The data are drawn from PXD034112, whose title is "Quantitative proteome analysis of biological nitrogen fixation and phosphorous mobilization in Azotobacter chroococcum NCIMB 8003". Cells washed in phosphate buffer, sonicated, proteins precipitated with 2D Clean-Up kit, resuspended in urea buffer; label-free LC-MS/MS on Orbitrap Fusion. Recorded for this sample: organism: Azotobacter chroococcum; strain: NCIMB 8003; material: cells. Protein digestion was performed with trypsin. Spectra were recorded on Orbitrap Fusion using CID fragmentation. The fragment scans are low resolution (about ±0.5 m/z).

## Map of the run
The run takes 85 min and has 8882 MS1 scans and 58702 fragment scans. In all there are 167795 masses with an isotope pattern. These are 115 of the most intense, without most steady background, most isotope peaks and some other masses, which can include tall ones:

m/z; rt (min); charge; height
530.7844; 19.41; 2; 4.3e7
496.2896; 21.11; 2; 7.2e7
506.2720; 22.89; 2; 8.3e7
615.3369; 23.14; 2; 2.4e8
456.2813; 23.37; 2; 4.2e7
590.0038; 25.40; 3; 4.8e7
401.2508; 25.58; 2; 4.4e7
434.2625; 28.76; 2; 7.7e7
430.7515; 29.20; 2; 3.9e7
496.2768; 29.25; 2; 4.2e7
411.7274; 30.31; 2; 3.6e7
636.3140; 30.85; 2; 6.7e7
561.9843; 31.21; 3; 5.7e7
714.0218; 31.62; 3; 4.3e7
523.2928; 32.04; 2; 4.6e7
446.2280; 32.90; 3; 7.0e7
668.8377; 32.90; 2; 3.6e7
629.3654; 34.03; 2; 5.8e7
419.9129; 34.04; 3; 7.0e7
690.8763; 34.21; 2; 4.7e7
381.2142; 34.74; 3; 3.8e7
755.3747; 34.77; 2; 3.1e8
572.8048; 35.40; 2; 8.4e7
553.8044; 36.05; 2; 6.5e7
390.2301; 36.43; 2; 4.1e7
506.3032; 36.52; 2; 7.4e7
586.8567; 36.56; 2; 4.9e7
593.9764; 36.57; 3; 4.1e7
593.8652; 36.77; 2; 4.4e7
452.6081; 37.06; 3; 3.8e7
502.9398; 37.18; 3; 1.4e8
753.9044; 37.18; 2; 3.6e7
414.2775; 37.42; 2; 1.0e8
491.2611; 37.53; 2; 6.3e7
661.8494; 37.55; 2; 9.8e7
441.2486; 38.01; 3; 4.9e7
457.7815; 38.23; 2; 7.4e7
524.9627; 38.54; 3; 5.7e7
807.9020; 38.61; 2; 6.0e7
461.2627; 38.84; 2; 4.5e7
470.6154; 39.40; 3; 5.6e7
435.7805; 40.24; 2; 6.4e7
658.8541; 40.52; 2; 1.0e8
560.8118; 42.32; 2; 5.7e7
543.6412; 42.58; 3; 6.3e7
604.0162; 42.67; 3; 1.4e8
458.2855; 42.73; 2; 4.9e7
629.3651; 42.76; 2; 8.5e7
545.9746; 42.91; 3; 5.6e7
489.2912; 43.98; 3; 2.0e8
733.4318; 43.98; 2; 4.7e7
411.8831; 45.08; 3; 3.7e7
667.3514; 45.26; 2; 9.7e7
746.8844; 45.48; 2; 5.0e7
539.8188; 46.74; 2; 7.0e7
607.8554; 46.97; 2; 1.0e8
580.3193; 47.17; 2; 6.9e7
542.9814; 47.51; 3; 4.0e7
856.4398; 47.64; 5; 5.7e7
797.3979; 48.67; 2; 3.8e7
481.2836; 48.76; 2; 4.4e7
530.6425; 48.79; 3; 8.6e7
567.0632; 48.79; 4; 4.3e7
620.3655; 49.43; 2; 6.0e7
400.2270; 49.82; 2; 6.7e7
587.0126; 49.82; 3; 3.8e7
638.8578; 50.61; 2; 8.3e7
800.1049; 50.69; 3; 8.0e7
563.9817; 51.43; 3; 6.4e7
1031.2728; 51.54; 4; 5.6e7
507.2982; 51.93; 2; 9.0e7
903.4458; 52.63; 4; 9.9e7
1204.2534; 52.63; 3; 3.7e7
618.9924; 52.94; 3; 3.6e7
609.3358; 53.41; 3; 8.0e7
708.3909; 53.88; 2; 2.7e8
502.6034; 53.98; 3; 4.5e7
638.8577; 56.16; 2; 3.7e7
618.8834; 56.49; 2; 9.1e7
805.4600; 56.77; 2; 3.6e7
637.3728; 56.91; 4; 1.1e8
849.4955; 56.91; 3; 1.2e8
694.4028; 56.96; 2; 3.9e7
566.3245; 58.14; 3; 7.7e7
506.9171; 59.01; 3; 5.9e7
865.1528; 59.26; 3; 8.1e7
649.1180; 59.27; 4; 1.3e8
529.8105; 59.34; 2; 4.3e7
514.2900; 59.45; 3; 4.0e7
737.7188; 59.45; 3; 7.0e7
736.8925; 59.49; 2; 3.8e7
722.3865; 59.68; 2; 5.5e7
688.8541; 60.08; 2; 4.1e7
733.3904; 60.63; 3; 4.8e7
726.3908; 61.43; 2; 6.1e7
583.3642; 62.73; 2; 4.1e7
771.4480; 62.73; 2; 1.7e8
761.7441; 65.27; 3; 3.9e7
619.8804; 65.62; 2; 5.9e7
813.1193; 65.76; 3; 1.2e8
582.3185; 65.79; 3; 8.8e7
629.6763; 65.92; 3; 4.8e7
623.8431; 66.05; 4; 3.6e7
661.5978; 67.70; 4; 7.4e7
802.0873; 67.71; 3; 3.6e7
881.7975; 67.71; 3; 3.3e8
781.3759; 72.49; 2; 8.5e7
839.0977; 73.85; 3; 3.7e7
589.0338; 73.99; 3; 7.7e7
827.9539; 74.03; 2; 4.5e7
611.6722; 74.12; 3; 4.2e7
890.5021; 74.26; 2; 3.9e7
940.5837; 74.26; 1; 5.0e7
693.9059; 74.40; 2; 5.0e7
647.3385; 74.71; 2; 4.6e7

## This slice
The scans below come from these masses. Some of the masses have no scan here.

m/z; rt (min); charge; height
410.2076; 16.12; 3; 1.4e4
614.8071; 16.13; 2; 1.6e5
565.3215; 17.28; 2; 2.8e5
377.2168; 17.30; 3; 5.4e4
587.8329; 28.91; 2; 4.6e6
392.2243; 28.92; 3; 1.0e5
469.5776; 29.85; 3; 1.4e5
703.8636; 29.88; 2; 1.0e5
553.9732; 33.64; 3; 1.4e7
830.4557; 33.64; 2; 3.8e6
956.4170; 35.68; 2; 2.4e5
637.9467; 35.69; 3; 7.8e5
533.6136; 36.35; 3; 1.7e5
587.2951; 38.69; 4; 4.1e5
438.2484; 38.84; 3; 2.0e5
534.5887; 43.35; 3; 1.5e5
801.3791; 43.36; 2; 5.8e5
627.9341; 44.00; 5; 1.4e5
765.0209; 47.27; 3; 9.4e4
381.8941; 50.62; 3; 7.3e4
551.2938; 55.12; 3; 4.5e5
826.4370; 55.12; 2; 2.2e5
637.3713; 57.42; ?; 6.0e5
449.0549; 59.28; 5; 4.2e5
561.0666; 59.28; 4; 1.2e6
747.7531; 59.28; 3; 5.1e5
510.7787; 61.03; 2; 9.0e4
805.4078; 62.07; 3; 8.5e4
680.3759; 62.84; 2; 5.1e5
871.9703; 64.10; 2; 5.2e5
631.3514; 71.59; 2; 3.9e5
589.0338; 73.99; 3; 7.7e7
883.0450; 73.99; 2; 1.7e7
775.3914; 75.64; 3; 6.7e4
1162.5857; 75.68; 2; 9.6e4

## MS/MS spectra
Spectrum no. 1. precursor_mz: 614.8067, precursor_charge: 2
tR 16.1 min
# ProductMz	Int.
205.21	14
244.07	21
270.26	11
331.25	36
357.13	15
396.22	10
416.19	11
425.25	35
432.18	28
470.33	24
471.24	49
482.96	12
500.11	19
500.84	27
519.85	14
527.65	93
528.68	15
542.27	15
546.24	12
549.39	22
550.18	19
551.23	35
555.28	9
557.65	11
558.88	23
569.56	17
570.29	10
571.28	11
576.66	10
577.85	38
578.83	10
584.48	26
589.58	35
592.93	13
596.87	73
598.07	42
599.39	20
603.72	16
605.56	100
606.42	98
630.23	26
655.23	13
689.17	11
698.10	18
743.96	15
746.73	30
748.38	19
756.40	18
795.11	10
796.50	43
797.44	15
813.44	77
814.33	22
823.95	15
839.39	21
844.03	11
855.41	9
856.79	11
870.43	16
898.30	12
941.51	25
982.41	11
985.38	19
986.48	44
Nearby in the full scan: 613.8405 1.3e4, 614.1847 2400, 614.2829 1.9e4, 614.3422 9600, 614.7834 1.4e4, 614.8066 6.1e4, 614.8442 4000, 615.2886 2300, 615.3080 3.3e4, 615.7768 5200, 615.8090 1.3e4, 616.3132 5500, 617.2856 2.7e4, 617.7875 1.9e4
Annotated peaks: 244.07 is y2 +PK, 331.25 is y3 +S, 555.28 is y5 +SH, 756.40 is y7 +NS, 813.44 is y8 +G, 941.51 is y9 +Q, 471.24 is y9²⁺, 571.28 is y11²⁺ +SL, 416.19 is b4, 898.30 is b9, 985.38 is b10 +S, 270.26 is b3-H2O, 570.29 is b6-NH3, 605.56 is precursor-H2O²⁺, 814.33 is y8+i
Sequence: SSLQGNSSHSPK
Probability correct: 95%

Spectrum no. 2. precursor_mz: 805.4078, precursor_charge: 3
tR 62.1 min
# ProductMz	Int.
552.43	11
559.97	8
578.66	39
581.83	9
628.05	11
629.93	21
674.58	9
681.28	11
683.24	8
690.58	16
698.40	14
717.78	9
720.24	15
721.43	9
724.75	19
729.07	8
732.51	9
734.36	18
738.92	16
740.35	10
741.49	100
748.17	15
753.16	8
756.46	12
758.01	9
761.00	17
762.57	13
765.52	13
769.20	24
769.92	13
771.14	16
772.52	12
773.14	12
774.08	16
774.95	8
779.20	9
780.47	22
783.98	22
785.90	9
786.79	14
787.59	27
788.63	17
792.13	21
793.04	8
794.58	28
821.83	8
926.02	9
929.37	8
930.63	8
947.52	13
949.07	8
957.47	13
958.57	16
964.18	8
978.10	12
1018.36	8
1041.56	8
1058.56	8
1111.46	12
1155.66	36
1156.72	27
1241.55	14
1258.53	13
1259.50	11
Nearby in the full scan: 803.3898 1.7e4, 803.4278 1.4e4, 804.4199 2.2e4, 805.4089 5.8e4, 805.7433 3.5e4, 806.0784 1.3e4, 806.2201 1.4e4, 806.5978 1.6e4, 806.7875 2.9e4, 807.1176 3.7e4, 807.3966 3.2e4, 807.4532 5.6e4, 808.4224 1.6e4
Annotated peaks: 552.43 is y4, 681.28 is y5 +E, 794.58 is y6 +I, 957.47 is y7 +Y, 1058.56 is y8 +T, 1155.66 is y9 +P, 578.66 is y9²⁺, 628.05 is y10²⁺ +V, 947.52 is b8, 1258.53 is b11 +PDV, 629.93 is b11²⁺, 729.07 is b13²⁺ +PT, 1041.56 is y8-NH3, 929.37 is b8-H2O, 1156.72 is y9+i, 1259.50 is b11+i
Sequence: WTKSPEM[Oxidation]APDVPTYIELTYR selected as M+1
Probability correct: 90%
Competing matches: W[Oxidation]TKSPEMAPDVPTYIELTYR selected as M+1 (prob. 5%)
The doubt is over which residue is modified.

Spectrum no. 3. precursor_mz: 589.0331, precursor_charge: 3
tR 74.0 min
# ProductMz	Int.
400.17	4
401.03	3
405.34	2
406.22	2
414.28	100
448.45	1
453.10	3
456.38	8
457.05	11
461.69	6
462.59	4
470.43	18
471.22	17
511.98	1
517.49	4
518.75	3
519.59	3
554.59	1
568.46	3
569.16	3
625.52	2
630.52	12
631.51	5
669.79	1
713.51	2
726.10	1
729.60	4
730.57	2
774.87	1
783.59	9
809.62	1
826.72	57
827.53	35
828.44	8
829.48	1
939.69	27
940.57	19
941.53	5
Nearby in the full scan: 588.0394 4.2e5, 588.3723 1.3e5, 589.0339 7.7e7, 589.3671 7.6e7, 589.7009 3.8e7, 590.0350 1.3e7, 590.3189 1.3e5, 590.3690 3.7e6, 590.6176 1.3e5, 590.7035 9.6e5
Annotated peaks: 517.49 is y5, 630.52 is y6 +L, 729.60 is y7 +V, 713.51 is b6, 568.46 is b10²⁺, 470.43 is b8²⁺ or y9²⁺, 826.72 is y15²⁺ or y8, 939.69 is y9 or b8, 631.51 is y6+i, 730.57 is y7+i
Sequence: ISNIRELLPVLEAVAK
Probability correct: 99%

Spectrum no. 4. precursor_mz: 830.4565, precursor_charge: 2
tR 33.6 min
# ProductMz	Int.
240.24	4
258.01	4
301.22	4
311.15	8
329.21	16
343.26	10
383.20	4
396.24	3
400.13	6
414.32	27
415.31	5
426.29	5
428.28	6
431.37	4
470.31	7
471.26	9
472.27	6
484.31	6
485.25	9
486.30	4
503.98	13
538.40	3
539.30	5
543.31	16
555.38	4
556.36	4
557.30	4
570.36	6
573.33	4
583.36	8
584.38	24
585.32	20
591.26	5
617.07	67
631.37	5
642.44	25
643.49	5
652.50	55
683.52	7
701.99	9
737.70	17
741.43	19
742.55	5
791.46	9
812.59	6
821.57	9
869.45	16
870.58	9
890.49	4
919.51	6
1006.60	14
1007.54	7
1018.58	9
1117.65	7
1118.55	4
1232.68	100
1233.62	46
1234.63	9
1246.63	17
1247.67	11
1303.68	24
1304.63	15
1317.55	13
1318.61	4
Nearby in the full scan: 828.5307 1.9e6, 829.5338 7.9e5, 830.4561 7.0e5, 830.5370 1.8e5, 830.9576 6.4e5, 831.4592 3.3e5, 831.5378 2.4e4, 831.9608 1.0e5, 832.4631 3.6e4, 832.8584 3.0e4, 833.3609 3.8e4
Annotated peaks: 343.26 is y3 +PAR, 414.32 is y4 +A, 543.31 is y5 +E, 642.44 is y6 +V, 741.43 is y7 +V, 869.45 is y8 +Q, 1006.60 is y9 +H, 503.98 is y9²⁺, 1232.68 is y11 +PE, 617.07 is y11²⁺, 1303.68 is y12 +A, 652.50 is y12²⁺, 701.99 is y13²⁺ +V, 737.70 is y14²⁺ +A, 428.28 is b5, 791.46 is b8 +PEH, 919.51 is b9 +Q, 1018.58 is b10 +V, 1246.63 is b12 +VE, 426.29 is y8-H2O²⁺, 240.24 is b3-H2O, 329.21 is a4, 821.57 is precursor-H2O²⁺, 415.31 is y4+i, 643.49 is y6+i, 742.55 is y7+i, 870.58 is y8+i, 1007.54 is y9+i, 1233.62 is y11+i, 1247.67 is b12+i, 1304.63 is y12+i
Sequence: VSAVAPEHQVVEAPAR
Probability correct: 99%

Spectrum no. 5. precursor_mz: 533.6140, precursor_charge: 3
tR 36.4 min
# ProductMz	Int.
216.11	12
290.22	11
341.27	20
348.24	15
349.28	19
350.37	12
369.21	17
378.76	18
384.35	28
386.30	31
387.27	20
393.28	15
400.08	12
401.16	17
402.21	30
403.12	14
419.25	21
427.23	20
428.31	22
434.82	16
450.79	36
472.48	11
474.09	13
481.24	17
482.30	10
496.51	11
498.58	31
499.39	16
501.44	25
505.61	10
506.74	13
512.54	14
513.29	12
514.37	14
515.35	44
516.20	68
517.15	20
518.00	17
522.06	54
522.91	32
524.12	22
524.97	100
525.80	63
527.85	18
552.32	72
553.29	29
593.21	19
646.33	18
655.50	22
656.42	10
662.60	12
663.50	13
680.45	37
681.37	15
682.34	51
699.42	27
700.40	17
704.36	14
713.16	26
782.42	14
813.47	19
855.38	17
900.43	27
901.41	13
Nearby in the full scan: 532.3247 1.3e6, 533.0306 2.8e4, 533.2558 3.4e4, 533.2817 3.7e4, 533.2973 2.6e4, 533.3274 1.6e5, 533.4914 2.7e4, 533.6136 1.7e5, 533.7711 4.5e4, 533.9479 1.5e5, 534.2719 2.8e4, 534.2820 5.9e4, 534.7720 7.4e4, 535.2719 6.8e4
Annotated peaks: 290.22 is y2 +DR, 427.23 is y3 +H, 813.47 is y7, 900.43 is y8 +S, 450.79 is y8²⁺, 481.24 is b4, 552.32 is b5 +A, 699.42 is b6 +F, 655.50 is b12²⁺, 349.28 is b3-H2O, 713.16 is b13²⁺ or y13-H2O²⁺, 527.85 is precursor-H2O³⁺, 553.29 is b5+i, 901.41 is y8+i
Sequence: RLPNAFSGTDLHDR
Probability correct: 99%

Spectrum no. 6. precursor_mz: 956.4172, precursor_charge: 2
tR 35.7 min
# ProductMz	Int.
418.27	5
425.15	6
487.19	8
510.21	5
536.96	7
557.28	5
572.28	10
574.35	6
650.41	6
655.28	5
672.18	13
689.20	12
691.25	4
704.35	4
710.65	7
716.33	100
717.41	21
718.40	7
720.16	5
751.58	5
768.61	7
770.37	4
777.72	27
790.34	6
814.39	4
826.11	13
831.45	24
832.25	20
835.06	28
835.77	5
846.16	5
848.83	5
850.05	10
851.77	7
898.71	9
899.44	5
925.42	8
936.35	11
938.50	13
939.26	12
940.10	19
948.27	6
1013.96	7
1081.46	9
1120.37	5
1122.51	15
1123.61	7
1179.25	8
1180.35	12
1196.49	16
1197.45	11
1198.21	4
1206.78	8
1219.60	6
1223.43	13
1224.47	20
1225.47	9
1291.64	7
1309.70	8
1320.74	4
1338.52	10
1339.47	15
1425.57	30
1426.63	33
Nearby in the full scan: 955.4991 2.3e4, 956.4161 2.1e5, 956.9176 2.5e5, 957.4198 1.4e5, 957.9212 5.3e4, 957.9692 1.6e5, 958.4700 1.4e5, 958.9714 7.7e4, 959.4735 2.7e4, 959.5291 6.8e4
Annotated peaks: 425.15 is y3 +YSR, 572.28 is y4 +F, 716.33 is y6 +GS, 831.45 is y7 +D, 1122.51 is y9 +YQ, 1223.43 is y10 +T, 1338.52 is y11 +D, 1425.57 is y12 +S, 835.06 is y14²⁺ +DK, 899.44 is y15²⁺ +E, 487.19 is b4, 574.35 is b5 +S, 689.20 is b6 +D, 790.34 is b7 +T, 1081.46 is b9 +YQ, 1196.49 is b10 +D, 814.39 is y7-NH3, 557.28 is b5-NH3, 672.18 is b6-NH3, 936.35 is b8-NH3, 925.42 is a8, 826.11 is b14²⁺ or y14-H2O²⁺, 717.41 is y6+i, 1123.61 is y9+i, 1197.45 is b10+i, 1426.63 is y12+i
Sequence: NEDKSDTYQDGSFYSR
Probability correct: 99%

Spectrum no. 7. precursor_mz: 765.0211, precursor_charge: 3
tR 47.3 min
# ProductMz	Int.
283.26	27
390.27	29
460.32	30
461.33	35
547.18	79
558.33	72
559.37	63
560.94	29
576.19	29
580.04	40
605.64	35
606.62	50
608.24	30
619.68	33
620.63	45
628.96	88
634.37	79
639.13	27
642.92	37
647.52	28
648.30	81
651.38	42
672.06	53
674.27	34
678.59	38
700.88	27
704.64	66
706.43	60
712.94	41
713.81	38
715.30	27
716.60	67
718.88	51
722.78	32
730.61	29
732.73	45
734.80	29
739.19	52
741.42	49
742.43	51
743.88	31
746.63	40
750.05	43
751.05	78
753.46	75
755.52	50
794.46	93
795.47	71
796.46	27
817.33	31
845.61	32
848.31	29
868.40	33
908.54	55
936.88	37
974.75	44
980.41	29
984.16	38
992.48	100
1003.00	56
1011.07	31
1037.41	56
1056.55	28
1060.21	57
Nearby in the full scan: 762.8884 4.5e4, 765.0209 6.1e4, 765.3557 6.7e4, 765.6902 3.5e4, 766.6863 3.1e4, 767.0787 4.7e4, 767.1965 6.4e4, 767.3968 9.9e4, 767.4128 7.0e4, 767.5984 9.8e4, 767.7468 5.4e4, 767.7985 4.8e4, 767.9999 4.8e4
Annotated peaks: 460.32 is y4, 547.18 is y5 +S, 634.37 is y6 +S, 794.46 is y7 +C[Carbamidomethyl], 980.41 is y9 +GE, 1037.41 is y10 +G, 868.40 is b7, 1056.55 is b9 +ST, 628.96 is b11²⁺ +AE, 1060.21 is b20²⁺, 283.26 is a2
Sequence: YFFSSHVSTAEGGEC[Carbamidomethyl]SSTAIR
Probability correct: 99%

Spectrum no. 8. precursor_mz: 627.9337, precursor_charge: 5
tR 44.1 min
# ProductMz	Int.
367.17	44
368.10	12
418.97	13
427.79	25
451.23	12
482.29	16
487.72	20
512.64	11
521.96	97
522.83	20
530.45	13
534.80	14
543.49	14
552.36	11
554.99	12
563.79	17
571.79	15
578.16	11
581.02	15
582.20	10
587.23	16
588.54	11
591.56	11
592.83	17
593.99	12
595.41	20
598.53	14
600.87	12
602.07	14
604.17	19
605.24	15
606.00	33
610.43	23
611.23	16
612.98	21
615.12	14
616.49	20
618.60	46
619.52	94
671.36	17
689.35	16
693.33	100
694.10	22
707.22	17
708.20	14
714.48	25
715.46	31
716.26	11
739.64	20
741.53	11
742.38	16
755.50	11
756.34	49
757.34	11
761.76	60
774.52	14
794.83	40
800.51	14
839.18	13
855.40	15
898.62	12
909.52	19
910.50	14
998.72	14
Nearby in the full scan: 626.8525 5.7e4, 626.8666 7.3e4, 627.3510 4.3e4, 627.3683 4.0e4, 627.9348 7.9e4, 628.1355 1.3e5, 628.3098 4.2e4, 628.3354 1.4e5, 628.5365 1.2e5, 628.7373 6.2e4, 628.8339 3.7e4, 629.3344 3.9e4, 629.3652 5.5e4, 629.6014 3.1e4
Annotated peaks: 543.49 is y5, 741.53 is y7 +PT, 998.72 is y9 +EQ, 774.52 is y14²⁺, 839.18 is y15²⁺ +E, 761.76 is y20³⁺, 367.17 is b4, 755.50 is b7 +PYK, 427.79 is b8²⁺ +V, 794.83 is b14²⁺, 756.34 is b20³⁺, 368.10 is b4+i
Sequence: GGHDPYKVYAAYHEAVNHKEQPTVILAK
Probability correct: 90%

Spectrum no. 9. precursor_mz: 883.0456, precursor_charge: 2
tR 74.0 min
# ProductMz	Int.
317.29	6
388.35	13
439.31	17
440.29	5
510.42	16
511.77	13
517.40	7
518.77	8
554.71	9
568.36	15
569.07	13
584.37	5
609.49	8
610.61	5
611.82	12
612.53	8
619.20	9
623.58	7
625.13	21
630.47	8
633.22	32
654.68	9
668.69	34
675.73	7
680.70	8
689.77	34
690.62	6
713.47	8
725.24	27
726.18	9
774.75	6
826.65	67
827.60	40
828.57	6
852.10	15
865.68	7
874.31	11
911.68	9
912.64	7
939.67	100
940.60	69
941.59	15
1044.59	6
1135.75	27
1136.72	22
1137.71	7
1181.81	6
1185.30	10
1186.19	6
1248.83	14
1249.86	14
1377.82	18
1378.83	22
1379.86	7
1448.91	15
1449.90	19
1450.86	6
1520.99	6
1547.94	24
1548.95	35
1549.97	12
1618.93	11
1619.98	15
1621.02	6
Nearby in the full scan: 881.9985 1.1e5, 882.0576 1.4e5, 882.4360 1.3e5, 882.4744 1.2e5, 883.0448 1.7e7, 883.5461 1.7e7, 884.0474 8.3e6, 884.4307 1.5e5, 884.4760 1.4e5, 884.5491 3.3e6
Same neutral mass as scan 3, in a different charge state and at about the same time. Recurring here: that scan's b6, b10²⁺, y5 and y6.
Annotated peaks: 317.29 is y3 +VAK, 388.35 is y4 +A, 517.40 is y5 +E, 630.47 is y6 +L, 939.67 is y9 +LPV, 1181.81 is y11 +EL, 584.37 is b5, 713.47 is b6 +E, 1135.75 is b10, 568.36 is b10²⁺, 1248.83 is b11 +L, 625.13 is b11²⁺, 1377.82 is b12 +E, 689.77 is b12²⁺, 1448.91 is b13 +A, 1547.94 is b14 +V, 1618.93 is b15 +A, 612.53 is y6-H2O, 911.68 is a8, 874.31 is precursor-H2O²⁺, 940.60 is y9+i, 1136.72 is b10+i
Sequence: ISNIRELLPVLEAVAK
Probability correct: 99%

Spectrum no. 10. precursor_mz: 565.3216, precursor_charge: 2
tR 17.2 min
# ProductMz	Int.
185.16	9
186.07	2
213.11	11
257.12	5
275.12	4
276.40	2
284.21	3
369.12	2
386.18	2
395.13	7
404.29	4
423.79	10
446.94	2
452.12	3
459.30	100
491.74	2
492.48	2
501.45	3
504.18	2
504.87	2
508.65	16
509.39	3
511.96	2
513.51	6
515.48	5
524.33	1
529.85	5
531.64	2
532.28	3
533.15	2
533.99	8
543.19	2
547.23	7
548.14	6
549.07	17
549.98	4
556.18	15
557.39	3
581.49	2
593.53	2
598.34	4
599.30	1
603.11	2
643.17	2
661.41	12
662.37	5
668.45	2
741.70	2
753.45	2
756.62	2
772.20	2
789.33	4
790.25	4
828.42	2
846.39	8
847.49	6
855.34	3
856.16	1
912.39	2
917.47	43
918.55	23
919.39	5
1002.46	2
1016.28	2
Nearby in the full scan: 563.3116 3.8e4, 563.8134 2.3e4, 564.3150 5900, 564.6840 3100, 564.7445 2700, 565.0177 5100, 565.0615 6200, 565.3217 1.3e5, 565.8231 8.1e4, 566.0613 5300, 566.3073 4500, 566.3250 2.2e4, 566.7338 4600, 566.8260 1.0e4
Annotated peaks: 275.12 is y3 +GAK, 404.29 is y4 +E, 532.28 is y5 +Q, 661.41 is y6 +E, 789.33 is y7 +K, 846.39 is y8 +G, 423.79 is y8²⁺, 917.47 is y9 +A, 459.30 is y9²⁺, 508.65 is y10²⁺ +V, 213.11 is b2 +LV, 284.21 is b3 +A, 598.34 is b6 +GKE, 855.34 is b8 +QE, 912.39 is b9 +G, 257.12 is y3-H2O, 185.16 is a2, 556.18 is precursor-H2O²⁺, 599.30 is b6+i, 662.37 is y6+i, 847.49 is y8+i, 856.16 is b8+i, 918.55 is y9+i
Sequence: LVAGKEQEGAK
Probability correct: 99%

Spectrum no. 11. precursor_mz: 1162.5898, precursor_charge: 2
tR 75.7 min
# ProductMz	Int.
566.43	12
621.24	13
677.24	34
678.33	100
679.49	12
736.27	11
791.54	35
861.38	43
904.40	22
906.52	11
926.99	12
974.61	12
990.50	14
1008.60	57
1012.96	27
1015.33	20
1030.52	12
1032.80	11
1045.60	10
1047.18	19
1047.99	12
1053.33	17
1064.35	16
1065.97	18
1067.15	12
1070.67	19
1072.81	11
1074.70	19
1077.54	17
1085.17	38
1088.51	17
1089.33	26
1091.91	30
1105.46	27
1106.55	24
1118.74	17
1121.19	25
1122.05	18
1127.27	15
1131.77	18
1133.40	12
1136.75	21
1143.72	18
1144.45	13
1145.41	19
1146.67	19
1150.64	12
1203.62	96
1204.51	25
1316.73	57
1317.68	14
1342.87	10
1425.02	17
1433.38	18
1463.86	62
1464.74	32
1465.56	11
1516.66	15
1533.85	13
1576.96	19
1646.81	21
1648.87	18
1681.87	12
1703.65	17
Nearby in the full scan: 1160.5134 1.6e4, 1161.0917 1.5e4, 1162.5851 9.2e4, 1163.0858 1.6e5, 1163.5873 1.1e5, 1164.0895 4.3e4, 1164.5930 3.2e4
Annotated peaks: 621.24 is y7, 678.33 is y8 +G, 791.54 is y9 +L, 904.40 is y10 +I, 1032.80 is y11 +Q, 1146.67 is y12 +N, 1203.62 is y13 +G, 1316.73 is y14 +L, 1463.86 is y15 +F, 1576.96 is y16 +L, 677.24 is b6, 861.38 is b8 +AL, 1008.60 is b9 +F, 1533.85 is b14, 1646.81 is b15 +L, 1703.65 is b16 +G, 990.50 is b9-H2O, 1516.66 is b14-NH3, 679.49 is y8+i, 1204.51 is y13+i, 1317.68 is y14+i, 1464.74 is y15+i
Sequence: DDPDYAALFLGNQILGGGGFGAR
Probability correct: 99%

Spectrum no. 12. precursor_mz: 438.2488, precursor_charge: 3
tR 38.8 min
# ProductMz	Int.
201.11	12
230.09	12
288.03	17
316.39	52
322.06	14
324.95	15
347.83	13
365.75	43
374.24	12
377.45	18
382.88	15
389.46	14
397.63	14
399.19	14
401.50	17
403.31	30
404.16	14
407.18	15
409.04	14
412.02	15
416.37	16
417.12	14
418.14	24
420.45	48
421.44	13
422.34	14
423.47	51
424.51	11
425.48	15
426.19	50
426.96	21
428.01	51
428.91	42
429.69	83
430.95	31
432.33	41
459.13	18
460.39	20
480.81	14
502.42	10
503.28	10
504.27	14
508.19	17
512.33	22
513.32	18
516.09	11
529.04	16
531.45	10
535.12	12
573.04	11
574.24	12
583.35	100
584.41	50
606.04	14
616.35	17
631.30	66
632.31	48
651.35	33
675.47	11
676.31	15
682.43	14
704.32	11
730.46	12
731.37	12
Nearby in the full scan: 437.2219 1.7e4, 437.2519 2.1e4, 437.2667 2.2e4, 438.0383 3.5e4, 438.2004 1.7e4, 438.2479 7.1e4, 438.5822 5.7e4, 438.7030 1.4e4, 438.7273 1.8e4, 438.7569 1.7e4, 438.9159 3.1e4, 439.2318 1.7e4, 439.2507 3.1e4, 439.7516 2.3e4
Annotated peaks: 322.06 is y2 +FR, 459.13 is y3 +H, 574.24 is y4 +D, 631.30 is y5 +G, 316.39 is y5²⁺, 730.46 is y6 +V, 365.75 is y6²⁺, 401.50 is y7²⁺ +A, 399.19 is b3 +RIE, 512.33 is b4 +L, 583.35 is b5 +A, 682.43 is b6 +V, 428.01 is b8²⁺ +GD, 432.33 is precursor-H2O³⁺, 584.41 is b5+i
Sequence: RIELAVGDHFR
Probability correct: 99%

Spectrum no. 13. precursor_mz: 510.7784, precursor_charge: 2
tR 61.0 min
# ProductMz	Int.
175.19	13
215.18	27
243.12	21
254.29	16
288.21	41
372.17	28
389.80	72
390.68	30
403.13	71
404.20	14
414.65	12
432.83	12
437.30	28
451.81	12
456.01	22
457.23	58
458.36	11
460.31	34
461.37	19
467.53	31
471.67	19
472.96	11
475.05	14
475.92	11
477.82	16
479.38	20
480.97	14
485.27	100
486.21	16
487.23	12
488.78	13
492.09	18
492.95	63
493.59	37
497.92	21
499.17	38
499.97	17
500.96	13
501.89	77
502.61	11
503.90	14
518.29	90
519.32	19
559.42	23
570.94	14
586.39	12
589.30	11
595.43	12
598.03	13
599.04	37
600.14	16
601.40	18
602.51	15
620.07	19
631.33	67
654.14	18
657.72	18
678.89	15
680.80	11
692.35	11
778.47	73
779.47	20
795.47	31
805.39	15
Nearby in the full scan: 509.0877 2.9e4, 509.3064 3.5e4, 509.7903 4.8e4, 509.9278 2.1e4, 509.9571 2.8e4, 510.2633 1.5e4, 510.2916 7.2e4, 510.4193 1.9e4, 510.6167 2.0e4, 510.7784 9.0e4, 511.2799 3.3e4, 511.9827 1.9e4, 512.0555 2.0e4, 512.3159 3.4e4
Annotated peaks: 175.19 is y1 +R, 288.21 is y2 +L, 403.13 is y3 +D, 518.29 is y4 +D, 631.33 is y5 +I, 778.47 is y6 +F, 389.80 is y6²⁺, 243.12 is b2 +EI, 372.17 is b3-H2O, 485.27 is b4-H2O, 215.18 is a2, 501.89 is precursor-H2O²⁺, 404.20 is y3+i, 486.21 is b4-H2O+i, 519.32 is y4+i, 779.47 is y6+i
Sequence: EIFIDDLR
Probability correct: 99%

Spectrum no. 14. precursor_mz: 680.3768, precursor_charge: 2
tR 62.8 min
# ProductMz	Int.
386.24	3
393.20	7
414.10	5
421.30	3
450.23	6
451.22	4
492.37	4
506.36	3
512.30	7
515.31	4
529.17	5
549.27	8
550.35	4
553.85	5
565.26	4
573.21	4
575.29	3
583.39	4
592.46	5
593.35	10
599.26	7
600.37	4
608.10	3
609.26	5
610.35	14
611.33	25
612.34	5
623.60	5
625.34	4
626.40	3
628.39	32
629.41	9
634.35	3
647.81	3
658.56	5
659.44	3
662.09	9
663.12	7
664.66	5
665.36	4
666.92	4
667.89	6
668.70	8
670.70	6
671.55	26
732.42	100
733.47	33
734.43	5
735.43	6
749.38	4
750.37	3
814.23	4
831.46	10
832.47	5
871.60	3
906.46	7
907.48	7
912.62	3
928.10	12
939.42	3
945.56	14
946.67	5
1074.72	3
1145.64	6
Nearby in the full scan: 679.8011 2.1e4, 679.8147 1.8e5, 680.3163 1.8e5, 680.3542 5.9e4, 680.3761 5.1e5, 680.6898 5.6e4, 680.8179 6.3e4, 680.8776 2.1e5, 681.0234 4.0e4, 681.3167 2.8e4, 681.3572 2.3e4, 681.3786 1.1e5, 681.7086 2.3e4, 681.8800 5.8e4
Annotated peaks: 393.20 is y3 +FAR, 506.36 is y4 +L, 732.42 is y6 +PE, 831.46 is y7 +V, 945.56 is y8 +N, 1145.64 is y10 +AE, 628.39 is b6, 512.30 is b5-NH3, 610.35 is b6-H2O, 611.33 is b6-NH3, 671.55 is precursor-H2O²⁺, 612.34 is b6-NH3+i, 629.41 is b6+i, 733.47 is y6+i, 832.47 is y7+i, 946.67 is y8+i
Sequence: LTAENVPELFAR
Probability correct: 99%

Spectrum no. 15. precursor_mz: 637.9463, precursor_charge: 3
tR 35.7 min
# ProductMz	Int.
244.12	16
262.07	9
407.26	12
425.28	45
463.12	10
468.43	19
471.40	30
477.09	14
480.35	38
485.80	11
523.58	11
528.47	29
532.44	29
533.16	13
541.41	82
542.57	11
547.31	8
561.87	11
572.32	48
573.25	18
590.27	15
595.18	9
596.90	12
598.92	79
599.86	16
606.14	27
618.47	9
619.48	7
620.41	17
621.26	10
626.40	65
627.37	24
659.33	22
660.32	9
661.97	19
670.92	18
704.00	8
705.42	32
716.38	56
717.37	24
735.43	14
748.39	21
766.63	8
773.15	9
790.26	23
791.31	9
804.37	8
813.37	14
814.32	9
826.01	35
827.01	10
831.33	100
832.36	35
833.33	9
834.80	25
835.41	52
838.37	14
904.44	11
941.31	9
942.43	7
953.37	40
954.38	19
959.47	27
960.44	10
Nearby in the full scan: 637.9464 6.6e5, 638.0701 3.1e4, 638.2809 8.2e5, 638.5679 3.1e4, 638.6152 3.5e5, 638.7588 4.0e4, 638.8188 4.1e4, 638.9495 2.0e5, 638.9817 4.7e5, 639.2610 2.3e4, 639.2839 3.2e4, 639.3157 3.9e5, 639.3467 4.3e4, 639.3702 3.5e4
Same neutral mass as scan 6, at another charge and at about the same time. Recurring here: that scan's b7, y3, y4, y6, y7 and y14²⁺.
Annotated peaks: 262.07 is y2 +SR, 425.28 is y3 +Y, 572.32 is y4 +F, 659.33 is y5 +S, 716.38 is y6 +G, 831.33 is y7 +D, 959.47 is y8 +Q, 480.35 is y8²⁺, 561.87 is y9²⁺ +Y, 834.80 is y14²⁺, 790.26 is b7, 953.37 is b8 +Y, 541.41 is b9²⁺ +Q, 598.92 is b10²⁺ +D, 670.92 is b12²⁺ +GS, 826.01 is b14²⁺ +FY, 407.26 is y3-H2O, 813.37 is y7-H2O, 532.44 is b9-H2O²⁺, 735.43 is b13-H2O²⁺, 573.25 is y4+i, 660.32 is y5+i, 717.37 is y6+i, 791.31 is b7+i, 832.36 is y7+i, 954.38 is b8+i, 960.44 is y8+i
Sequence: NEDKSDTYQDGSFYSR
Probability correct: 99%

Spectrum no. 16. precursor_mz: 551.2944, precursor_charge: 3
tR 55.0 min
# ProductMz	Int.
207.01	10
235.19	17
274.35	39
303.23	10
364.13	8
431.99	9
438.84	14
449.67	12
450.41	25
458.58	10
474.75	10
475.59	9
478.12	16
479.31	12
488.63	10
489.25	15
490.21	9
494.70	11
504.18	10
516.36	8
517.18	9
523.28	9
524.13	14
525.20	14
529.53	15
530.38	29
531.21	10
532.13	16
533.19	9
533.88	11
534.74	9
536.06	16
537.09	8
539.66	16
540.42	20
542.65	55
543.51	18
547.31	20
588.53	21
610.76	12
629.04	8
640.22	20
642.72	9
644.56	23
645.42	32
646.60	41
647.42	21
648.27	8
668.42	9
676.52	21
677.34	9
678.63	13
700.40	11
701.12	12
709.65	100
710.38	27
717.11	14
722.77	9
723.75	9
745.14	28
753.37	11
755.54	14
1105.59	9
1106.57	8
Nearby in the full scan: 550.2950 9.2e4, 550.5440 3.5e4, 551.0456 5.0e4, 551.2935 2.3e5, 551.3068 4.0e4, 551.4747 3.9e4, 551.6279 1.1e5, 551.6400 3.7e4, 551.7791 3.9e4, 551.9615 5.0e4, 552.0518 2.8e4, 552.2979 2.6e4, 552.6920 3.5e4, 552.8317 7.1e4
Annotated peaks: 303.23 is y3 +GAR, 450.41 is y4 +F, 547.31 is y5 +P, 274.35 is y5²⁺, 676.52 is y6 +E, 524.13 is y9²⁺ +RTL, 588.53 is y10²⁺ +E, 709.65 is y12²⁺ +EL, 745.14 is y13²⁺ +A, 235.19 is b2 +YA, 364.13 is b3 +E, 489.25 is b8²⁺, 1105.59 is b9 +E, 530.38 is y5-NH3, 531.21 is y5-NH3+i, 677.34 is y6+i, 1106.57 is b9+i
Sequence: YAELERTLEPFGAR
Probability correct: 99%

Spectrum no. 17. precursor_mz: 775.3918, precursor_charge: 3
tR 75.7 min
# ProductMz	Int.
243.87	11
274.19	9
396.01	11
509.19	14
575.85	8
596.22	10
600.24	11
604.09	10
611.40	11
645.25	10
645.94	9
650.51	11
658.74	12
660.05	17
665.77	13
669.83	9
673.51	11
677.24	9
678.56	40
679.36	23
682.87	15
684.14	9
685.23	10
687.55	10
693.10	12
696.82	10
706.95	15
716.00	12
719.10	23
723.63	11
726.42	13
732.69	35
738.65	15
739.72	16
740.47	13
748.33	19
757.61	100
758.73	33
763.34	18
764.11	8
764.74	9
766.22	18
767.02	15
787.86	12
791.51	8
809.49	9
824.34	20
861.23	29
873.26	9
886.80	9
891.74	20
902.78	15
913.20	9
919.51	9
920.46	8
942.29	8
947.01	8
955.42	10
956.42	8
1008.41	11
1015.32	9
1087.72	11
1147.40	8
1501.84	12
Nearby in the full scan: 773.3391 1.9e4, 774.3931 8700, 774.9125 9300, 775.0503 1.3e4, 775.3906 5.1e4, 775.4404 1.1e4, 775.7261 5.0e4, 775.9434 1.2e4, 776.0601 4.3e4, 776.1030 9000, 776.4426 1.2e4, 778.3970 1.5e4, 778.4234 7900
The same neutral mass as scan 11, at another charge and at about the same time. The peaks in common include that scan's b6, b8, b9, y8 and y9.
Annotated peaks: 678.56 is y8, 791.51 is y9 +L, 732.69 is y15²⁺, 677.24 is b6, 748.33 is b7 +A, 861.23 is b8 +L, 1008.41 is b9 +F, 824.34 is y17²⁺ or b15²⁺
Sequence: DDPDYAALFLGNQILGGGGFGAR
Probability correct: 90%

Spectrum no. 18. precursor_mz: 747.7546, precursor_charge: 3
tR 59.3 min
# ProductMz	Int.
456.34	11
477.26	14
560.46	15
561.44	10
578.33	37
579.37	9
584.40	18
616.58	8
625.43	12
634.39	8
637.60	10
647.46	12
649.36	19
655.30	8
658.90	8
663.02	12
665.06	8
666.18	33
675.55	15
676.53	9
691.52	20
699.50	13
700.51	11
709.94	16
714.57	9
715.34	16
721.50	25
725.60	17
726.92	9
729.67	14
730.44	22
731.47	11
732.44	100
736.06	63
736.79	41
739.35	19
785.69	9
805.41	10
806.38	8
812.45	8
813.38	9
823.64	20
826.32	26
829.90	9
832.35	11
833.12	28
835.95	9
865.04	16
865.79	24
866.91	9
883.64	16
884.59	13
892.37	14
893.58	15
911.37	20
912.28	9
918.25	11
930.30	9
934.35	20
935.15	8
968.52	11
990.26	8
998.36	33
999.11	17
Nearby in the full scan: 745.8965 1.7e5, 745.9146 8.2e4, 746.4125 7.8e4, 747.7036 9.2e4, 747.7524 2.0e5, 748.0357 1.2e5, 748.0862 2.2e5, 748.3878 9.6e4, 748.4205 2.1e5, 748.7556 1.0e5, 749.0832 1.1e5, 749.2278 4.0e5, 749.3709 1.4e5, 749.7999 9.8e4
Annotated peaks: 456.34 is y4, 584.40 is y5 +K, 699.50 is y6 +D, 812.45 is y7 +L, 911.37 is y8 +V, 968.52 is y9 +G, 665.06 is y12²⁺ +FVN, 826.32 is y15²⁺ +GHK, 883.64 is y16²⁺ +D, 934.35 is y17²⁺ +T, 998.36 is y19²⁺ +GA, 637.60 is b12²⁺, 666.18 is b13²⁺ +G, 715.34 is b14²⁺ +V, 893.58 is b17²⁺ or y8-H2O, 912.28 is y8+i
Sequence: VFGATDGHKFVNGVLDKLAPR
Probability correct: 99%

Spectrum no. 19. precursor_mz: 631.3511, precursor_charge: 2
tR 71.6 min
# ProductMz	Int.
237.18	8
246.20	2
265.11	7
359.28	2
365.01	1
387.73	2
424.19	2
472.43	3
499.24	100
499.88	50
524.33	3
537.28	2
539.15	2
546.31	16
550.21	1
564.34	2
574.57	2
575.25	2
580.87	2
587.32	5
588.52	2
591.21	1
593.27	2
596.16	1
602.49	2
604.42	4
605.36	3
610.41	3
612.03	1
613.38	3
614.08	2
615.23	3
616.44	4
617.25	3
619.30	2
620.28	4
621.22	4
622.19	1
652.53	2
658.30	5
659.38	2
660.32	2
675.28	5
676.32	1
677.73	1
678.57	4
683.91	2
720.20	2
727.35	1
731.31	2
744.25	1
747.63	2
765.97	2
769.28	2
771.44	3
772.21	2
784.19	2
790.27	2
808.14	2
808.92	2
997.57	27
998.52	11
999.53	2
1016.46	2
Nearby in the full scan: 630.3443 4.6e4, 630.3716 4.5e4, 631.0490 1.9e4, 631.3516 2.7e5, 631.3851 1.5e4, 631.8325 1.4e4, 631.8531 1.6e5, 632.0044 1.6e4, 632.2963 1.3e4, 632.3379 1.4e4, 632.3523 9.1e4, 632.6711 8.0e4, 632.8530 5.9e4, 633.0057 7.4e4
Annotated peaks: 472.43 is y4, 587.32 is y5 +D, 771.44 is y7 +LA, 997.57 is y9 +PE, 499.24 is y9²⁺, 580.87 is y10²⁺ +Y, 265.11 is b2 +TY, 604.42 is b5 +PEL, 675.28 is b6 +A, 237.18 is a2, 588.52 is y5+i, 676.32 is b6+i
Sequence: TYPELADLLAR
Probability correct: 99%

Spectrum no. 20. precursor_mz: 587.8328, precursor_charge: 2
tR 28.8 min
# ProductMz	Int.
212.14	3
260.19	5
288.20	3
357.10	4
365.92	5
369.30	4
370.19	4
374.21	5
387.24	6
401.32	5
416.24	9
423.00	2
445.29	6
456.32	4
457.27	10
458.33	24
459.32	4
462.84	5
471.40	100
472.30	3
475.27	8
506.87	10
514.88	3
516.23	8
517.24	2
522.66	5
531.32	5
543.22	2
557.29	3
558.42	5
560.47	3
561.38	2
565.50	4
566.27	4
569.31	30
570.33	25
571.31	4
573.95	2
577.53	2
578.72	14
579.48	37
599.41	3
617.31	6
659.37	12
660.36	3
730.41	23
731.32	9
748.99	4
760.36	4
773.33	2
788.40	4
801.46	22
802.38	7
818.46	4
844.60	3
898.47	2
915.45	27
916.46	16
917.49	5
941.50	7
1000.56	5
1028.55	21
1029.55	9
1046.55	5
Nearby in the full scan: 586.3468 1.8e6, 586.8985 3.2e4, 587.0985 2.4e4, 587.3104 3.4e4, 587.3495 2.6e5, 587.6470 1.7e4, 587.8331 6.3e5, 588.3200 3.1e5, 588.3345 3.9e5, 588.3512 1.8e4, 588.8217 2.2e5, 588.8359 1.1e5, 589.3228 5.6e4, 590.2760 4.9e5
Annotated peaks: 260.19 is y2 +LK, 374.21 is y3 +N, 445.29 is y4 +A, 558.42 is y5 +L, 659.37 is y6 +T, 788.40 is y7 +E, 387.24 is b3 +RTE, 516.23 is b4 +E, 617.31 is b5 +T, 730.41 is b6 +L, 801.46 is b7 +A, 915.45 is b8 +N, 458.33 is b8²⁺, 1028.55 is b9 +L, 369.30 is b3-H2O, 370.19 is b3-NH3, 898.47 is b8-NH3, 578.72 is precursor-H2O²⁺, 517.24 is b4+i, 660.36 is y6+i, 731.32 is b6+i, 802.38 is b7+i, 916.46 is b8+i, 1029.55 is b9+i
Sequence: RTEETLANLK
Probability correct: 99%

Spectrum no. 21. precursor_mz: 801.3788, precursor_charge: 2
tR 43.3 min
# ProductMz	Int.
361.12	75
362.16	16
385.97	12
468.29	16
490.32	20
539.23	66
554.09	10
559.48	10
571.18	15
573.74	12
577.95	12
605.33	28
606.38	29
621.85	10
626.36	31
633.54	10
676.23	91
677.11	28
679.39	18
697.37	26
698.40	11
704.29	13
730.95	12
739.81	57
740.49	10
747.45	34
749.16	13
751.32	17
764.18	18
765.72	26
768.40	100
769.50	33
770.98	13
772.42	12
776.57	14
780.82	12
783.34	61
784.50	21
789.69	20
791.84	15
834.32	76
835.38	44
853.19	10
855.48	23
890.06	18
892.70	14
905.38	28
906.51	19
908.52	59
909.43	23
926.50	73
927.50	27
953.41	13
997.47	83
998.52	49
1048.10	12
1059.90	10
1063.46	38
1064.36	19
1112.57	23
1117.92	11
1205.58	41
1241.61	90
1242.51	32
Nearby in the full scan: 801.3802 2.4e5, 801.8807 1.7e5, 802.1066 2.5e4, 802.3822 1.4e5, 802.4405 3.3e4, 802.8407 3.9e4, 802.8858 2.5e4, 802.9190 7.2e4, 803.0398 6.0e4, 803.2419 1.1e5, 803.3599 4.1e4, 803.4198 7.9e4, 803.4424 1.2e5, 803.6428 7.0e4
Annotated peaks: 361.12 is y4, 490.32 is y5 +E, 605.33 is y6 +D, 676.23 is y7 +A, 747.45 is y8 +A, 834.32 is y9 +S, 905.38 is y10 +A, 1063.46 is y12 +SA, 1205.58 is y14 +AA, 468.29 is b5, 539.23 is b6 +A, 626.36 is b7 +S, 697.37 is b8 +A, 768.40 is b9 +A, 855.48 is b10 +S, 926.50 is b11 +A, 997.47 is b12 +A, 1112.57 is b13 +D, 1241.61 is b14 +E, 679.39 is b8-H2O, 362.16 is y4+i, 677.11 is y7+i, 698.40 is b8+i, 769.50 is b9+i, 835.38 is y9+i, 906.51 is y10+i, 927.50 is b11+i, 998.52 is b12+i, 1064.36 is y12+i, 1242.51 is b14+i
Sequence: AEPVAASAASAADEPSAS
Probability correct: 99%

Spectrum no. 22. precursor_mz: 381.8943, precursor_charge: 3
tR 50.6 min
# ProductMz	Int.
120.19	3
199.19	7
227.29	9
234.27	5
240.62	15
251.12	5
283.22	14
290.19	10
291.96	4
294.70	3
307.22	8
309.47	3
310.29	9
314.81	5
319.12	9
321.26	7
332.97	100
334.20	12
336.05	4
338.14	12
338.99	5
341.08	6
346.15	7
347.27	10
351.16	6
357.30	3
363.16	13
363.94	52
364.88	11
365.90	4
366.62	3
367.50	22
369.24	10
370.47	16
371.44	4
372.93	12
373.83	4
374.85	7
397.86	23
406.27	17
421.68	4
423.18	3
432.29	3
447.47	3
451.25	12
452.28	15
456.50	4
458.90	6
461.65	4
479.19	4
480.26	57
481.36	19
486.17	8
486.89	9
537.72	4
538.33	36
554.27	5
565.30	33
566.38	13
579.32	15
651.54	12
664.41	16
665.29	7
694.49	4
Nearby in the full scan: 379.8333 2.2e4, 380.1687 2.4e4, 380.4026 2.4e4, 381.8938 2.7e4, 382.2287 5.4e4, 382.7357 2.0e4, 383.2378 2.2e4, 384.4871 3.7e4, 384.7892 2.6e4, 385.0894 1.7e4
Annotated peaks: 234.27 is y2 +SK, 480.26 is y4 +FV, 240.62 is y4²⁺, 579.32 is y5 +V, 290.19 is y5²⁺, 347.27 is y6²⁺ +N, 338.14 is b3 +HSL, 451.25 is b4 +L, 565.30 is b5 +N, 283.22 is b5²⁺, 664.41 is b6 +V, 332.97 is b6²⁺, 406.27 is b7²⁺ +F, 120.19 is Imm-F, 481.36 is y4+i, 566.38 is b5+i, 665.29 is b6+i
Sequence: HSLLNVFVSK
Probability correct: 99%

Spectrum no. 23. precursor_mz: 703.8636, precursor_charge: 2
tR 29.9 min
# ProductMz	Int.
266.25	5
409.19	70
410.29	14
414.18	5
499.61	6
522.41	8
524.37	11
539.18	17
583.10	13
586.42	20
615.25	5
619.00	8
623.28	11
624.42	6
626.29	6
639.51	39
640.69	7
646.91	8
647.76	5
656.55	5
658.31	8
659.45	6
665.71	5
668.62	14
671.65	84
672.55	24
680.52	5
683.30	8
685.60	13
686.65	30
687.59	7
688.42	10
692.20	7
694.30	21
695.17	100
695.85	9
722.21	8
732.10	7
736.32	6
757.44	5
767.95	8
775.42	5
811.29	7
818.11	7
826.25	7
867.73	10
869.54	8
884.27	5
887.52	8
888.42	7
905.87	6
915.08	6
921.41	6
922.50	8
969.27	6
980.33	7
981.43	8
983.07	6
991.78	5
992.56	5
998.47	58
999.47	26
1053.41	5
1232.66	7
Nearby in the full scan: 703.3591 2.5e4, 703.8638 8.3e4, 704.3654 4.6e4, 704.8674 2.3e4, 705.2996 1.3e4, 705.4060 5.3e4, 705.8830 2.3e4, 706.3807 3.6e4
Annotated peaks: 409.19 is y3 +AYR, 524.37 is y4 +D, 623.28 is y5 +V, 722.21 is y6 +V, 921.41 is y8 +AQ, 639.51 is y11²⁺ +AER, 998.47 is b9, 1232.66 is b11 +AY, 980.33 is b9-H2O, 981.43 is b9-NH3, 539.18 is b5-H2O or y9²⁺, 695.17 is precursor-H2O²⁺, 410.29 is y3+i, 624.42 is y5+i, 999.47 is b9+i
Sequence: EAERAQVVDAYR
Probability correct: 95%

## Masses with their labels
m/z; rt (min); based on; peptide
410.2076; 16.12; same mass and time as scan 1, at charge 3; SSLQGNSSHSPK
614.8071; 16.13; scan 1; SSLQGNSSHSPK
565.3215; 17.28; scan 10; LVAGKEQEGAK
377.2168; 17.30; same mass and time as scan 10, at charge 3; LVAGKEQEGAK
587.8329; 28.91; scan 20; RTEETLANLK
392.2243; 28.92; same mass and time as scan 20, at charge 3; RTEETLANLK
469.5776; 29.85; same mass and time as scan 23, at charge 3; EAERAQVVDAYR
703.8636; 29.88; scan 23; EAERAQVVDAYR
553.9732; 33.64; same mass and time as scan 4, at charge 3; VSAVAPEHQVVEAPAR
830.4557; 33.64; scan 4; VSAVAPEHQVVEAPAR
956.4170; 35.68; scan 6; NEDKSDTYQDGSFYSR
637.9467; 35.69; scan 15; NEDKSDTYQDGSFYSR
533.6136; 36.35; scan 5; RLPNAFSGTDLHDR
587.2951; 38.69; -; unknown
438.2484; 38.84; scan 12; RIELAVGDHFR
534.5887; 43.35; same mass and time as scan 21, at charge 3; AEPVAASAASAADEPSAS
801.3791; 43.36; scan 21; AEPVAASAASAADEPSAS
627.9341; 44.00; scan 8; GGHDPYKVYAAYHEAVNHKEQPTVILAK
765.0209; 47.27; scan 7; YFFSSHVSTAEGGEC[Carbamidomethyl]SSTAIR
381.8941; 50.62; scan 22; HSLLNVFVSK
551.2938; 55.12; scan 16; YAELERTLEPFGAR
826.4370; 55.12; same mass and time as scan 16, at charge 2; YAELERTLEPFGAR
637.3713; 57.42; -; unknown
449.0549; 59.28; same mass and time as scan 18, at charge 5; VFGATDGHKFVNGVLDKLAPR
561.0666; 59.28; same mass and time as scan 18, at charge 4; VFGATDGHKFVNGVLDKLAPR
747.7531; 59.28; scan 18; VFGATDGHKFVNGVLDKLAPR
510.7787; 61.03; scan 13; EIFIDDLR
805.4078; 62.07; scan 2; WTKSPEM[Oxidation]APDVPTYIELTYR selected as M+1 (site uncertain)
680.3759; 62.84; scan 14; LTAENVPELFAR
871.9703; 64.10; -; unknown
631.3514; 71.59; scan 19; TYPELADLLAR
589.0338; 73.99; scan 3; ISNIRELLPVLEAVAK
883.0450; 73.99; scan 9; ISNIRELLPVLEAVAK
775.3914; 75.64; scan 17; DDPDYAALFLGNQILGGGGFGAR
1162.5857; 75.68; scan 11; DDPDYAALFLGNQILGGGGFGAR